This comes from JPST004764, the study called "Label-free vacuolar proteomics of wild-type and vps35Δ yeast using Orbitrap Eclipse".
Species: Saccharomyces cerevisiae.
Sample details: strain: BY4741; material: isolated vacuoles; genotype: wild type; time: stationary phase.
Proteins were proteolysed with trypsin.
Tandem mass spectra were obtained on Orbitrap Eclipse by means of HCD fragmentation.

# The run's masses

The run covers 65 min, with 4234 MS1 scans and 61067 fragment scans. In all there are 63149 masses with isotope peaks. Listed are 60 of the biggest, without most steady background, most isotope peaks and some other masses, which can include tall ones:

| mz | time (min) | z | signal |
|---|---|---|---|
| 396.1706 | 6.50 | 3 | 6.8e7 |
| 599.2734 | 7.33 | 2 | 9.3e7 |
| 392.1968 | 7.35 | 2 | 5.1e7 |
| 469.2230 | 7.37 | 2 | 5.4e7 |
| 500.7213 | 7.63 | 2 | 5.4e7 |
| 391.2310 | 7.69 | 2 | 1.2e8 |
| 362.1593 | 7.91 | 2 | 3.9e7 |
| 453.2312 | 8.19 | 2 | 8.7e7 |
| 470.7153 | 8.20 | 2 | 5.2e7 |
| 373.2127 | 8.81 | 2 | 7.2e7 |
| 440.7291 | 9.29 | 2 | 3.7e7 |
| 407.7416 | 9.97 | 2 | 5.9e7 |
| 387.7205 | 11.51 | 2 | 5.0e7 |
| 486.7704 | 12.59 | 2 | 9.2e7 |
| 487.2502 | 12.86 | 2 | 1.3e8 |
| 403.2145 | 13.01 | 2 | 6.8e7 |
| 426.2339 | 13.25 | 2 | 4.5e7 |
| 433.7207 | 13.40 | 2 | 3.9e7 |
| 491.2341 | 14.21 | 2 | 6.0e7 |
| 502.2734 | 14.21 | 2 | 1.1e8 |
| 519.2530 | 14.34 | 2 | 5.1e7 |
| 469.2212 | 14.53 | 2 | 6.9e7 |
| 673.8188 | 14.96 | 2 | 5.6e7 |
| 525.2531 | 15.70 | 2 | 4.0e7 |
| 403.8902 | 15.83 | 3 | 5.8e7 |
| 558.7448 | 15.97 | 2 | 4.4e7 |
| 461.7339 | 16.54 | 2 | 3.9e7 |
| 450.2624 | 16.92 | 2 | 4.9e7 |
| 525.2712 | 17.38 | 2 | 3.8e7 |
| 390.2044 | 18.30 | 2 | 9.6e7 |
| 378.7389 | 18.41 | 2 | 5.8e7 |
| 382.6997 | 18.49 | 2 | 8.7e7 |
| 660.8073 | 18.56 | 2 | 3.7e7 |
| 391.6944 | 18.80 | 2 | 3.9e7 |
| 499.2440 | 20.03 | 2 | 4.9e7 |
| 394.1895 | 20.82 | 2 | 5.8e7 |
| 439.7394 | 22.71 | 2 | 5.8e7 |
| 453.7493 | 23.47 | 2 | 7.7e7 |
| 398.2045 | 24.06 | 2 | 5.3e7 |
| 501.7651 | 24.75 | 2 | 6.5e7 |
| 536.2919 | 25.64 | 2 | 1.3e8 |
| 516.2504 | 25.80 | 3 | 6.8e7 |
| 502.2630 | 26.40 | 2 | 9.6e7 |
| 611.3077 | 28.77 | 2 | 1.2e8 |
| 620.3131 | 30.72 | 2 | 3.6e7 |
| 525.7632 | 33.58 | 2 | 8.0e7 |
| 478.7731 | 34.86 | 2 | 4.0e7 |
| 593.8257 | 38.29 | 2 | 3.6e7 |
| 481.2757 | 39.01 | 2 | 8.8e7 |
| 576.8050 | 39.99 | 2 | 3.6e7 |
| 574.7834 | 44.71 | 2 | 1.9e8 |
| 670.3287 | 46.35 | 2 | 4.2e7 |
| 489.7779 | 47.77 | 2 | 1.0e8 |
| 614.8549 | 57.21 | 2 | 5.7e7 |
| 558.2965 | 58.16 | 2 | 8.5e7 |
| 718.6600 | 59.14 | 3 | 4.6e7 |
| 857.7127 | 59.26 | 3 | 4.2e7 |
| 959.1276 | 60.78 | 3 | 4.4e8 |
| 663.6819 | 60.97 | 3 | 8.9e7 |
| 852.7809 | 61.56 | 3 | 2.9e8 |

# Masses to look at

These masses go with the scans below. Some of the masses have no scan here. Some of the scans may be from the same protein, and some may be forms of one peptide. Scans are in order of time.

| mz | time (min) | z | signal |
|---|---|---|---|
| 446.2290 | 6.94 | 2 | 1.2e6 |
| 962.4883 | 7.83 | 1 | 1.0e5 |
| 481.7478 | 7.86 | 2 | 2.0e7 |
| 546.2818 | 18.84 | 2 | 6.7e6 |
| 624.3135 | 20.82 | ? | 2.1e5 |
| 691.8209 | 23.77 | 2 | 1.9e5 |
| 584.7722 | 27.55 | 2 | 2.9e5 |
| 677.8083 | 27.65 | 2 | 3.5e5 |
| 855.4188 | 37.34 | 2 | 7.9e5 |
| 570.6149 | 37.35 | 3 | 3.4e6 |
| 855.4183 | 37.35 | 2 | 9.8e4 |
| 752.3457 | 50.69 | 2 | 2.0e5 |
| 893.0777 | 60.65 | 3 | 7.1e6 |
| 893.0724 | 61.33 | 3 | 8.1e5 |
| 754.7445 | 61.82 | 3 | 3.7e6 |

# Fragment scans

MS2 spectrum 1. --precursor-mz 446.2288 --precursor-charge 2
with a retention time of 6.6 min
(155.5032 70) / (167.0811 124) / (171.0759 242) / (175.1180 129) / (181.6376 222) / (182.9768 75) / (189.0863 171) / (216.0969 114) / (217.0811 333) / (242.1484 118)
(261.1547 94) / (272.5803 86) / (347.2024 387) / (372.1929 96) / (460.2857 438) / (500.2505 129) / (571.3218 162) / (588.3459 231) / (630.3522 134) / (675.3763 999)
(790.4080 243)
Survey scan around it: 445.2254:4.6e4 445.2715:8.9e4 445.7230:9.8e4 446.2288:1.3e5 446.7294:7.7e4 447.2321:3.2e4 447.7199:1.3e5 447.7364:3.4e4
Fragment annotation:
m/z 175.1180: y(1)
m/z 347.2024: y(3)
m/z 460.2857: y(4)
m/z 588.3459: y(5)
m/z 675.3763: y(6)
m/z 790.4080: y(7)
m/z 217.0811: b(2)
m/z 571.3218: y(5)-NH3
m/z 189.0863: a(2)
m/z 216.0969: SQ internal
m/z 242.1484: QL internal
Best hit: TDSQLATR
Est. probability: 0.99

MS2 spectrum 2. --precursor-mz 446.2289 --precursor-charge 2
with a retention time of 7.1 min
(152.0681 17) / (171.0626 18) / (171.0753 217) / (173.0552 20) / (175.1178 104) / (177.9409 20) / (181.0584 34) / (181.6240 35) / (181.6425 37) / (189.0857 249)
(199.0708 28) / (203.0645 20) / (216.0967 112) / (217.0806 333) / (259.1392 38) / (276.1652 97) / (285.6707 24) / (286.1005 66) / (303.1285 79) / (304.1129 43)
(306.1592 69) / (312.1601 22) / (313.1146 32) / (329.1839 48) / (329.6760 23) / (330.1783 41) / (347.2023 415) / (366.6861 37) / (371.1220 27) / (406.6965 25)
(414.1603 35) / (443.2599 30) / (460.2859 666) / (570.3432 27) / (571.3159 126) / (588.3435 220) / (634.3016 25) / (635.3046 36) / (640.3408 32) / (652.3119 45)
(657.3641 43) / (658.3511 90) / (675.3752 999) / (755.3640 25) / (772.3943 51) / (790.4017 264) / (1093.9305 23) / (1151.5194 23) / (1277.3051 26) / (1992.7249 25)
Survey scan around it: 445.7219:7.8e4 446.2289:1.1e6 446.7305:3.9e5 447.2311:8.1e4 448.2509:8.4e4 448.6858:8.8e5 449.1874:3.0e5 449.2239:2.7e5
Same precursor as scan 1 and at about the same time. The peaks in common include scan 1's b(2), y(1), y(3), y(4), y(5), y(6) and y(7).
Fragment annotation:
m/z 175.1178: y(1)
m/z 276.1652: y(2)
m/z 347.2023: y(3)
m/z 460.2859: y(4)
m/z 588.3435: y(5)
m/z 675.3752: y(6)
m/z 790.4017: y(7)
m/z 217.0806: b(2)
m/z 304.1129: b(3)
m/z 259.1392: y(2)-NH3
m/z 330.1783: y(3)-NH3
m/z 443.2599: y(4)-NH3
m/z 571.3159: y(5)-NH3
m/z 285.6707: y(5)-H2O^2+
m/z 657.3641: y(6)-H2O
m/z 658.3511: y(6)-NH3
m/z 329.1839: y(6)-H2O^2+
m/z 329.6760: y(6)-NH3^2+
m/z 772.3943: y(7)-H2O
m/z 199.0708: b(2)-H2O
m/z 286.1005: b(3)-H2O
m/z 414.1603: b(4)-H2O
m/z 189.0857: a(2)
m/z 203.0645: DS internal
m/z 216.0967: SQ internal
Best hit: TDSQLATR
Est. probability: 0.99

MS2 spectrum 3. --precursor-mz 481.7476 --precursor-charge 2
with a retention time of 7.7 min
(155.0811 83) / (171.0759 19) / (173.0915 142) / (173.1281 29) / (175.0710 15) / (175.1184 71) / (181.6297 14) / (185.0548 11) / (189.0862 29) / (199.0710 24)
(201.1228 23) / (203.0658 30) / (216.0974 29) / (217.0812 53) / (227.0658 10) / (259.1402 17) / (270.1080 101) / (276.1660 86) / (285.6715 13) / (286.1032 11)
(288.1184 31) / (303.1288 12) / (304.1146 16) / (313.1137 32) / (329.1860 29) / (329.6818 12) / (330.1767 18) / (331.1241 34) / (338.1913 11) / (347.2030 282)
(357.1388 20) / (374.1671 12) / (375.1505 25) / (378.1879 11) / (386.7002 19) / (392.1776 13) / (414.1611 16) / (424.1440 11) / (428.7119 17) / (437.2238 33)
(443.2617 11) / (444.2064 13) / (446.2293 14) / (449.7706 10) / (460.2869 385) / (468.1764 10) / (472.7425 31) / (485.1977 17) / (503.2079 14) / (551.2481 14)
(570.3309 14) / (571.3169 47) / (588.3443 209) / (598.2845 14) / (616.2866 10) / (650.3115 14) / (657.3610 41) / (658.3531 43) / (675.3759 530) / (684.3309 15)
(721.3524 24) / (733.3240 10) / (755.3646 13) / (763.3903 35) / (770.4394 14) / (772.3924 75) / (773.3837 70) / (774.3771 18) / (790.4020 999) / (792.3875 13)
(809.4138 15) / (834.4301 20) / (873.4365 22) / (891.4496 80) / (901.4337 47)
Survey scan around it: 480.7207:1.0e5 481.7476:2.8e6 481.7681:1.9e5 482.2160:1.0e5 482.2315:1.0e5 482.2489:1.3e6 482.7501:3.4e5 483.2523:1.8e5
Against scan 2, this peptide measures about 71.04 Da heavier. Shared peaks include scan 2's y(1), y(2), y(3), y(4), y(5), y(6) and y(7). Shifted by that mass: scan 2's b(2) to 288.1184 (b(3) here), b(3) to 375.1505 (b(4) here).
Fragment annotation:
m/z 175.1184: y(1)
m/z 276.1660: y(2)
m/z 347.2030: y(3)
m/z 460.2869: y(4)
m/z 588.3443: y(5)
m/z 675.3759: y(6)
m/z 338.1913: y(6)^2+
m/z 790.4020: y(7)
m/z 891.4496: y(8)
m/z 446.2293: y(8)^2+
m/z 173.0915: b(2)
m/z 288.1184: b(3)
m/z 375.1505: b(4)
m/z 503.2079: b(5)
m/z 616.2866: b(6)
m/z 259.1402: y(2)-NH3
m/z 330.1767: y(3)-NH3
m/z 443.2617: y(4)-NH3
m/z 570.3309: y(5)-H2O
m/z 571.3169: y(5)-NH3
m/z 285.6715: y(5)-H2O^2+
m/z 657.3610: y(6)-H2O
m/z 658.3531: y(6)-NH3
m/z 329.1860: y(6)-H2O^2+
m/z 329.6818: y(6)-NH3^2+
m/z 772.3924: y(7)-H2O
m/z 773.3837: y(7)-NH3
m/z 386.7002: y(7)-H2O^2+
m/z 873.4365: y(8)-H2O
m/z 437.2238: y(8)-H2O^2+
m/z 155.0811: b(2)-H2O
m/z 270.1080: b(3)-H2O
m/z 357.1388: b(4)-H2O
m/z 485.1977: b(5)-H2O
m/z 598.2845: b(6)-H2O
m/z 472.7425: prec-H2O^2+
m/z 175.0710: DS-CO internal
m/z 185.0548: DS-H2O internal
m/z 189.0862: TD-CO internal
m/z 199.0710: TD-H2O internal
m/z 203.0658: DS internal
m/z 216.0974: SQ internal
m/z 217.0812: TD internal
m/z 286.1032: TDS-H2O internal
m/z 304.1146: TDS internal
m/z 313.1137: DSQ-H2O internal
m/z 331.1241: DSQ internal
m/z 444.2064: DSQL internal
Best hit: ATDSQLATR
Est. probability: 0.99

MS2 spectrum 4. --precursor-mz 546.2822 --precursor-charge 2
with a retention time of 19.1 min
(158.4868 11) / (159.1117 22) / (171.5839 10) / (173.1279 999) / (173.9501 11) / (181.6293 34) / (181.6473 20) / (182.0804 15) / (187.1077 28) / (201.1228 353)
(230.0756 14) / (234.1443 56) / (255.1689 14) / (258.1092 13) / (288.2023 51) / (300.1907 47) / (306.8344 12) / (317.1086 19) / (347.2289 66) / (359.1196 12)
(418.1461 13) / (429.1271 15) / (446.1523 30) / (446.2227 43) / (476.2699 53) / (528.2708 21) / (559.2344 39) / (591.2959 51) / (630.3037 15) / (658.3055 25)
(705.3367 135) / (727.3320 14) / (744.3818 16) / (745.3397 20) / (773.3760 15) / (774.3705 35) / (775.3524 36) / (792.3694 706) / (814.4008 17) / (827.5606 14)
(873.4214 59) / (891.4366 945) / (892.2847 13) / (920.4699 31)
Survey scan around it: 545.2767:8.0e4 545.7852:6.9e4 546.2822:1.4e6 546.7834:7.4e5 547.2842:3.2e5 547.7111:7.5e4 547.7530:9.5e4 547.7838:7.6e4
Fragment annotation:
m/z 234.1443: y(2)
m/z 347.2289: y(3)
m/z 476.2699: y(4)
m/z 591.2959: y(5)
m/z 705.3367: y(6)
m/z 792.3694: y(7)
m/z 891.4366: y(8)
m/z 446.2227: y(8)^2+
m/z 201.1228: b(2)
m/z 300.1907: b(3)
m/z 745.3397: b(7)
m/z 873.4214: y(8)-H2O
m/z 173.1279: a(2)
m/z 159.1117: VS-CO internal
m/z 187.1077: VS internal
m/z 230.0756: ND internal
m/z 317.1086: SND internal
m/z 359.1196: NDE internal
m/z 446.1523: SNDE internal
Best hit: SIVSNDELSK
Est. probability: 0.99

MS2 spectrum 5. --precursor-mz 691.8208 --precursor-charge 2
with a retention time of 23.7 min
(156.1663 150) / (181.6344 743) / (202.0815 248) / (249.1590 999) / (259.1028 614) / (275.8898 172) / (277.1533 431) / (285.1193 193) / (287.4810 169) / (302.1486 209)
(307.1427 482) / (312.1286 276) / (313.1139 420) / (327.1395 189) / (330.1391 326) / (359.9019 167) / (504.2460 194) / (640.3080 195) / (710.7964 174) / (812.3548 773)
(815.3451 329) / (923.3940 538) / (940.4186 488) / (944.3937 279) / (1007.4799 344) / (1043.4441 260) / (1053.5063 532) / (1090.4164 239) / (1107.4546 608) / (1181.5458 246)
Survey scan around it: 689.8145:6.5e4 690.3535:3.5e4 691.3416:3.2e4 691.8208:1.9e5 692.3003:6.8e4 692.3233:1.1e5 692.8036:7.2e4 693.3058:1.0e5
Fragment annotation:
m/z 307.1427: y(2)
m/z 640.3080: y(5)
m/z 812.3548: y(7)
m/z 940.4186: y(8)
m/z 1053.5063: y(9)
m/z 1181.5458: y(11)
m/z 202.0815: b(2)
m/z 259.1028: b(3)
m/z 330.1391: b(4)
m/z 923.3940: y(8)-NH3
m/z 312.1286: b(4)-H2O
m/z 313.1139: b(4)-NH3
Best hit: SNGAIQGDSFVC[Carbamidomethyl]K
Est. probability: 0.99

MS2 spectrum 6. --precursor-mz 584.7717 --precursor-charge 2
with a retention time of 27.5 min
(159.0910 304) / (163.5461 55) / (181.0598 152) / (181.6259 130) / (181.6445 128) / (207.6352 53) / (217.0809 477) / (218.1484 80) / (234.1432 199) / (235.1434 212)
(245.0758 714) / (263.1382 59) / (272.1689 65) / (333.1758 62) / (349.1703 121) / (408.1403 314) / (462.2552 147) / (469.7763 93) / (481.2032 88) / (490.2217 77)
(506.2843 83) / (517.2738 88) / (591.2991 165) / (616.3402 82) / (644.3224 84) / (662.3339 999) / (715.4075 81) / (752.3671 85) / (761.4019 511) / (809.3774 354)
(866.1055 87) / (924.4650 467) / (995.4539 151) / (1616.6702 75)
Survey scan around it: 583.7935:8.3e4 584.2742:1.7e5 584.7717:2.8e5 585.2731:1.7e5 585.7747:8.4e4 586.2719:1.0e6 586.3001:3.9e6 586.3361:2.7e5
Fragment annotation:
m/z 234.1432: y(2)
m/z 349.1703: y(3)
m/z 462.2552: y(4)
m/z 591.2991: y(5)
m/z 662.3339: y(6)
m/z 761.4019: y(7)
m/z 924.4650: y(8)
m/z 245.0758: b(2)
m/z 408.1403: b(3)
m/z 644.3224: y(6)-H2O
m/z 217.0809: a(2)
m/z 235.1434: YV-CO internal
m/z 263.1382: YV internal
Best hit: DEYVAELDSK
Est. probability: 0.99

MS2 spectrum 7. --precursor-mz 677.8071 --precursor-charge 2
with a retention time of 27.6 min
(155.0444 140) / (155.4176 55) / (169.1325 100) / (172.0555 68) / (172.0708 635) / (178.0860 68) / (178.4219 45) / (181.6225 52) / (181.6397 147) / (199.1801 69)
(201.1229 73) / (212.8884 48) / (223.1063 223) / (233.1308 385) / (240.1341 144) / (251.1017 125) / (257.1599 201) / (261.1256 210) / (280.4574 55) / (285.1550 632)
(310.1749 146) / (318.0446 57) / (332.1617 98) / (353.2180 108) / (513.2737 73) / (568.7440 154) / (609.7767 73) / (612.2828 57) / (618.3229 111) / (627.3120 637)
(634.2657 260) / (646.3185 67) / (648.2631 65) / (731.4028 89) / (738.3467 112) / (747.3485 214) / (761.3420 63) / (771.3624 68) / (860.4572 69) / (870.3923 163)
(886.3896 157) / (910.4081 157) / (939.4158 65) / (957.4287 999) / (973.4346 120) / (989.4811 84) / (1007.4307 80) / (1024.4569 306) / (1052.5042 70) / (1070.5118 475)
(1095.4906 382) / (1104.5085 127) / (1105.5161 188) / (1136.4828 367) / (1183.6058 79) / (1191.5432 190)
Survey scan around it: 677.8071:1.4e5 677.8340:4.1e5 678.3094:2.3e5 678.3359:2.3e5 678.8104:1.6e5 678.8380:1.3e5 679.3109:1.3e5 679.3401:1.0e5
Fragment annotation:
m/z 618.3229: y(5)
m/z 731.4028: y(6)
m/z 989.4811: y(8)
m/z 1104.5085: y(9)
m/z 1191.5432: y(10)
m/z 251.1017: b(2)
m/z 1136.4828: b(9)
m/z 568.7440: b(9)^2+
m/z 201.1229: y(2)-H2O
m/z 223.1063: a(2)
Best hit: YSDEELRQDIS
Est. probability: 0.99

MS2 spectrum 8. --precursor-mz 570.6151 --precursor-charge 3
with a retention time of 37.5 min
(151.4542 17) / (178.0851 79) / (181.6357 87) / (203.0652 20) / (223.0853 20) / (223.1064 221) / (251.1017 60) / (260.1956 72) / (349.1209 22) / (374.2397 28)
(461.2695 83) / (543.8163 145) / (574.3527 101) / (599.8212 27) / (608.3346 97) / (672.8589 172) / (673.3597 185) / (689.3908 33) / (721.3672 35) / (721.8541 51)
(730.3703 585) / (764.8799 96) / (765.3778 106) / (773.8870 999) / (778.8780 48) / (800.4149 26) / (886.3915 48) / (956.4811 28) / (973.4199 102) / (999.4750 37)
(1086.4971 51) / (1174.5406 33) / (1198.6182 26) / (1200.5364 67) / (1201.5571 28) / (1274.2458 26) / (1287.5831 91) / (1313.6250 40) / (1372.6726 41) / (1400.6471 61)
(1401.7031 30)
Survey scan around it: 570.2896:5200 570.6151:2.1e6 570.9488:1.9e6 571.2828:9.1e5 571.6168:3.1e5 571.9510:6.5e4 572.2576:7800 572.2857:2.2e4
Fragment annotation:
m/z 260.1956: y(2)
m/z 374.2397: y(3)
m/z 461.2695: y(4)
m/z 574.3527: y(5)
m/z 543.8163: y(9)^2+
m/z 608.3346: y(10)^2+
m/z 672.8589: y(11)^2+
m/z 730.3703: y(12)^2+
m/z 773.8870: y(13)^2+
m/z 251.1017: b(2)
m/z 800.4149: y(7)-NH3
m/z 599.8212: y(10)-NH3^2+
m/z 721.3672: y(12)-H2O^2+
m/z 721.8541: y(12)-NH3^2+
m/z 764.8799: y(13)-H2O^2+
m/z 765.3778: y(13)-NH3^2+
m/z 223.1064: a(2)
m/z 203.0652: SD internal
m/z 673.3597: y(11)^2+ iso1
Best hit: YSDEELRQDISNLK
Est. probability: 0.99

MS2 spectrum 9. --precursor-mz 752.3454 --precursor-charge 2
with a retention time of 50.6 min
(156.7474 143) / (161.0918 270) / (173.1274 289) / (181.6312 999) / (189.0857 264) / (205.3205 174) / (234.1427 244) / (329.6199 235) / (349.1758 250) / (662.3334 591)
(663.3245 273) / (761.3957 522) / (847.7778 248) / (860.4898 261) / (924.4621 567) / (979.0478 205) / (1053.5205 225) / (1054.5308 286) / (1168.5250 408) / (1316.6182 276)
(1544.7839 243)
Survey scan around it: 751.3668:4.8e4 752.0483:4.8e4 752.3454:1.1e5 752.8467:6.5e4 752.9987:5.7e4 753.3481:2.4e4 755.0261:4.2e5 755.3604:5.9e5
Relative to scan 6, the neutral mass is about 335.15 Da heavier. Shared peaks include that scan's y(2), y(3), y(6), y(7) and y(8).
Fragment annotation:
m/z 234.1427: y(2)
m/z 349.1758: y(3)
m/z 662.3334: y(6)
m/z 761.3957: y(7)
m/z 924.4621: y(8)
m/z 1053.5205: y(9)
m/z 1168.5250: y(10)
m/z 189.0857: b(2)
m/z 161.0918: a(2)
m/z 1054.5308: y(9) iso1
Best hit: TSFDEYVAELDSK
Est. probability: 0.99

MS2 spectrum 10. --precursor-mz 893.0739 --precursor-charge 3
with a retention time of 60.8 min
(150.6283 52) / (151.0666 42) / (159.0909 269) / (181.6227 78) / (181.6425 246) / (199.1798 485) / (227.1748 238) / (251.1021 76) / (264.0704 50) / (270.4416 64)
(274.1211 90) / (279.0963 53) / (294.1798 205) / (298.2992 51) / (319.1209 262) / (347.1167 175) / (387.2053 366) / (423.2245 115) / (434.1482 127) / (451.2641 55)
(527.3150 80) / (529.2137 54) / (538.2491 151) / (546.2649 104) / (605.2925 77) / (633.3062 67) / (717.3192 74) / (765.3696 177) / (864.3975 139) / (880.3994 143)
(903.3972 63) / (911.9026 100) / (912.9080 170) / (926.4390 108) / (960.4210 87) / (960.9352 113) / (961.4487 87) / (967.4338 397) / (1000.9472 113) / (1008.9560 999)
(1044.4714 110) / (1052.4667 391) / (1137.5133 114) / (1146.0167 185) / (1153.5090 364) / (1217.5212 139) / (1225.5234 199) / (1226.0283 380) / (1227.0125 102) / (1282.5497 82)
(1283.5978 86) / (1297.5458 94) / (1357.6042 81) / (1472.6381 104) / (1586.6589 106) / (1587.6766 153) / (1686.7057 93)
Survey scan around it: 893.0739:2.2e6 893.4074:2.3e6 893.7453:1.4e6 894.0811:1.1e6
Fragment annotation:
m/z 294.1798: y(2)
m/z 423.2245: y(3)
m/z 538.2491: y(4)
m/z 765.3696: y(6)
m/z 880.3994: y(7)
m/z 967.4338: y(8)
m/z 1153.5090: y(9)
m/z 1357.6042: y(11)
m/z 1586.6589: y(13)
m/z 911.9026: y(15)^2+
m/z 960.4210: y(16)^2+
m/z 1008.9560: y(17)^2+
m/z 1052.4667: y(18)^2+
m/z 1225.5234: y(20)^2+
m/z 227.1748: b(2)
m/z 387.2053: b(3)
m/z 903.3972: y(15)-NH3^2+
m/z 199.1798: a(2)
m/z 274.1211: LC[Carbamidomethyl] internal
m/z 319.1209: C[Carbamidomethyl]W-CO internal
m/z 347.1167: C[Carbamidomethyl]W internal
m/z 434.1482: C[Carbamidomethyl]WS internal
m/z 546.2649: PPHVD internal
m/z 159.0909: imm. W
m/z 1226.0283: y(20)^2+ iso1
Best hit: LLC[Carbamidomethyl]WSPPHVDNGFWSDNIDEFK via the M+1 peak
Est. probability: 0.70

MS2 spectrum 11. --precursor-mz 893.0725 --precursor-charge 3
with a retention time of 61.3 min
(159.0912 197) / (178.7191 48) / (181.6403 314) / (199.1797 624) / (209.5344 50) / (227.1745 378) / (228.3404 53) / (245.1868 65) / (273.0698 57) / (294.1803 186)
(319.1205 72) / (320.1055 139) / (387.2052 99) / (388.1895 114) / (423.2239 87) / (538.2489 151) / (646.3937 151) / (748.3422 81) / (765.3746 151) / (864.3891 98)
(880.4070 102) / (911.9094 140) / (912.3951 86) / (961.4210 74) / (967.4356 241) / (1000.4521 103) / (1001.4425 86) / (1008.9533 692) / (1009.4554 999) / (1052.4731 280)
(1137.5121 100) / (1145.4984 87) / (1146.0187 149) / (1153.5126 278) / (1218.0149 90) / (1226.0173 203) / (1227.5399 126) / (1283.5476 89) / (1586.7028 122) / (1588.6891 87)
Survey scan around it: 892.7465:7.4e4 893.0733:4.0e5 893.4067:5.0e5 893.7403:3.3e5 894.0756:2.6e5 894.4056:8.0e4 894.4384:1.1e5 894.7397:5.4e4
Fragment annotation:
m/z 294.1803: y(2)
m/z 423.2239: y(3)
m/z 538.2489: y(4)
m/z 765.3746: y(6)
m/z 880.4070: y(7)
m/z 967.4356: y(8)
m/z 1153.5126: y(9)
m/z 912.3951: y(15)^2+
m/z 1009.4554: y(17)^2+
m/z 1226.0173: y(20)^2+
m/z 227.1745: b(2)
m/z 387.2052: b(3)
m/z 748.3422: y(6)-NH3
m/z 1283.5476: y(10)-NH3
m/z 199.1797: a(2)
m/z 159.0912: imm. W
Best hit: LLC[Carbamidomethyl]WSPPHVDN[Deamidated]GFWSDNIDEFK
Est. probability: 0.50

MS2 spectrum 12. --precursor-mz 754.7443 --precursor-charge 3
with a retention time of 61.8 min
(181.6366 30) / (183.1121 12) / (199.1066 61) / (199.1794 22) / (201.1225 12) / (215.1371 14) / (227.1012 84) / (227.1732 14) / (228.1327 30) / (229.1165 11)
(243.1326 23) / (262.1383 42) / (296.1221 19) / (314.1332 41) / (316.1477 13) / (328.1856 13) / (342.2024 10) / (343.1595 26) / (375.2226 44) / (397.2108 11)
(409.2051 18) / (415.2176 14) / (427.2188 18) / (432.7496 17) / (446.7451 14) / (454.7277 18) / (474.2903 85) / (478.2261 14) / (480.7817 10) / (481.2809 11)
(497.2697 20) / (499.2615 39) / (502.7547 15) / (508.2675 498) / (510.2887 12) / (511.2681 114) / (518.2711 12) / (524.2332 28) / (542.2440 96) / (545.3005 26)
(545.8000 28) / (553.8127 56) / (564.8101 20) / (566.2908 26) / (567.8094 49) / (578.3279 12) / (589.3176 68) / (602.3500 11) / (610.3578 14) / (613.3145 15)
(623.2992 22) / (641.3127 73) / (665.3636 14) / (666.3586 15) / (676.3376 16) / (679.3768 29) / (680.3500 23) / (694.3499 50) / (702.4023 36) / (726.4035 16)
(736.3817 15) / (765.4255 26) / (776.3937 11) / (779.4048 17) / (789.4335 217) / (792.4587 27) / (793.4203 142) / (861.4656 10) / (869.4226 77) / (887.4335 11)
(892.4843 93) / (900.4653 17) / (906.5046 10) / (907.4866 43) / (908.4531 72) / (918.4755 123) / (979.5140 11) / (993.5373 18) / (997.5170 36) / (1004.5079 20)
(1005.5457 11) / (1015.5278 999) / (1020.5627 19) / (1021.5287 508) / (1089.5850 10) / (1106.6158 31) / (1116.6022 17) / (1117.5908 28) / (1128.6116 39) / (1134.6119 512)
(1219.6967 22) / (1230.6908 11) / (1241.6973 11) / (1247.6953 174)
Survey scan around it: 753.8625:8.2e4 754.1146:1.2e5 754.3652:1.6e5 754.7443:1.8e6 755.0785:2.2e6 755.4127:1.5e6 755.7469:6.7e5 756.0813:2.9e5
Fragment annotation:
m/z 262.1383: y(2)
m/z 375.2226: y(3)
m/z 474.2903: y(4)
m/z 589.3176: y(5)
m/z 702.4023: y(6)
m/z 789.4335: y(7)
m/z 918.4755: y(8)
m/z 1015.5278: y(9)
m/z 508.2675: y(9)^2+
m/z 1128.6116: y(10)
m/z 564.8101: y(10)^2+
m/z 1241.6973: y(11)
m/z 228.1327: b(2)
m/z 343.1595: b(3)
m/z 694.3499: b(6)
m/z 793.4203: b(7)
m/z 397.2108: b(7)^2+
m/z 892.4843: b(8)
m/z 446.7451: b(8)^2+
m/z 1021.5287: b(9)
m/z 511.2681: b(9)^2+
m/z 1134.6119: b(10)
m/z 567.8094: b(10)^2+
m/z 1247.6953: b(11)
m/z 900.4653: y(8)-H2O
m/z 997.5170: y(9)-H2O
m/z 499.2615: y(9)-H2O^2+
m/z 726.4035: y(13)-H2O^2+
m/z 676.3376: b(6)-H2O
m/z 776.3937: b(7)-NH3
m/z 1004.5079: b(9)-NH3
m/z 502.7547: b(9)-NH3^2+
m/z 1116.6022: b(10)-H2O
m/z 1117.5908: b(10)-NH3
m/z 666.3586: a(6)
m/z 765.4255: a(7)
m/z 993.5373: a(9)
m/z 1106.6158: a(10)
m/z 1219.6967: a(11)
m/z 183.1121: SI-H2O internal
m/z 199.1066: PE-CO internal
m/z 199.1794: LL-CO internal
m/z 201.1225: SI internal
m/z 215.1371: IT internal
m/z 227.1012: PE internal
m/z 227.1732: LL internal
m/z 229.1165: DI internal
m/z 243.1326: EL internal
m/z 296.1221: PES-H2O internal
m/z 314.1332: PES internal
m/z 316.1477: SID internal
m/z 328.1856: VVE internal
m/z 342.2024: VEL internal
m/z 415.2176: SIDV internal
m/z 427.2188: LPES internal
m/z 542.2440: PESID internal
m/z 641.3127: PESIDV internal
Best hit: LNDITHVVELLPESIDVLDK
Est. probability: 0.99

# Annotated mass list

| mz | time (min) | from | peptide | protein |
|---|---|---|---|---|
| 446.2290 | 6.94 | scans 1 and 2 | TDSQLATR | VMA13 |
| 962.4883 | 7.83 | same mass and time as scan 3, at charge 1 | ATDSQLATR | VMA13 |
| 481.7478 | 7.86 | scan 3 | ATDSQLATR | VMA13 |
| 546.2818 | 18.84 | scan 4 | SIVSNDELSK | ECM33 |
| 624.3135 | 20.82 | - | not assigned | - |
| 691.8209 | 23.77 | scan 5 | SNGAIQGDSFVC[Carbamidomethyl]K | ECM33 |
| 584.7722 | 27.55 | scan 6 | DEYVAELDSK | VMA13 |
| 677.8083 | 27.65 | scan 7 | YSDEELRQDIS | VMA13 |
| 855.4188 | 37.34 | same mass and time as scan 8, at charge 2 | YSDEELRQDISNLK | VMA13 |
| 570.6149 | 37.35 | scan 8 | YSDEELRQDISNLK | VMA13 |
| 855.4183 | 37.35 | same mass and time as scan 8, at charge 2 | YSDEELRQDISNLK | VMA13 |
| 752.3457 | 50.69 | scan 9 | TSFDEYVAELDSK | VMA13 |
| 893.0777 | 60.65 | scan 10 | LLC[Carbamidomethyl]WSPPHVDNGFWSDNIDEFK via the M+1 peak (uncertain) | VMA13, if the peptide is right |
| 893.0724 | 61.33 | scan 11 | LLC[Carbamidomethyl]WSPPHVDN[Deamidated]GFWSDNIDEFK (uncertain) | VMA13, if the peptide is right |
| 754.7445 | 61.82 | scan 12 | LNDITHVVELLPESIDVLDK | VMA13 |

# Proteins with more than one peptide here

- Scans 1, 2, 3, 6, 7, 8, 9 and 12: 7 peptides of V-type proton ATPase subunit H (VMA13, P41807). These scans cover residues 221-229, 330-343, 354-366 and 424-443 of its 478 residues. Scans 10 and 11 may belong here too.
- Scans 4 and 5: 2 peptides of Cell wall protein ECM33 (ECM33, P38248). These scans cover residues 253-262 and 339-351 of its 429 residues.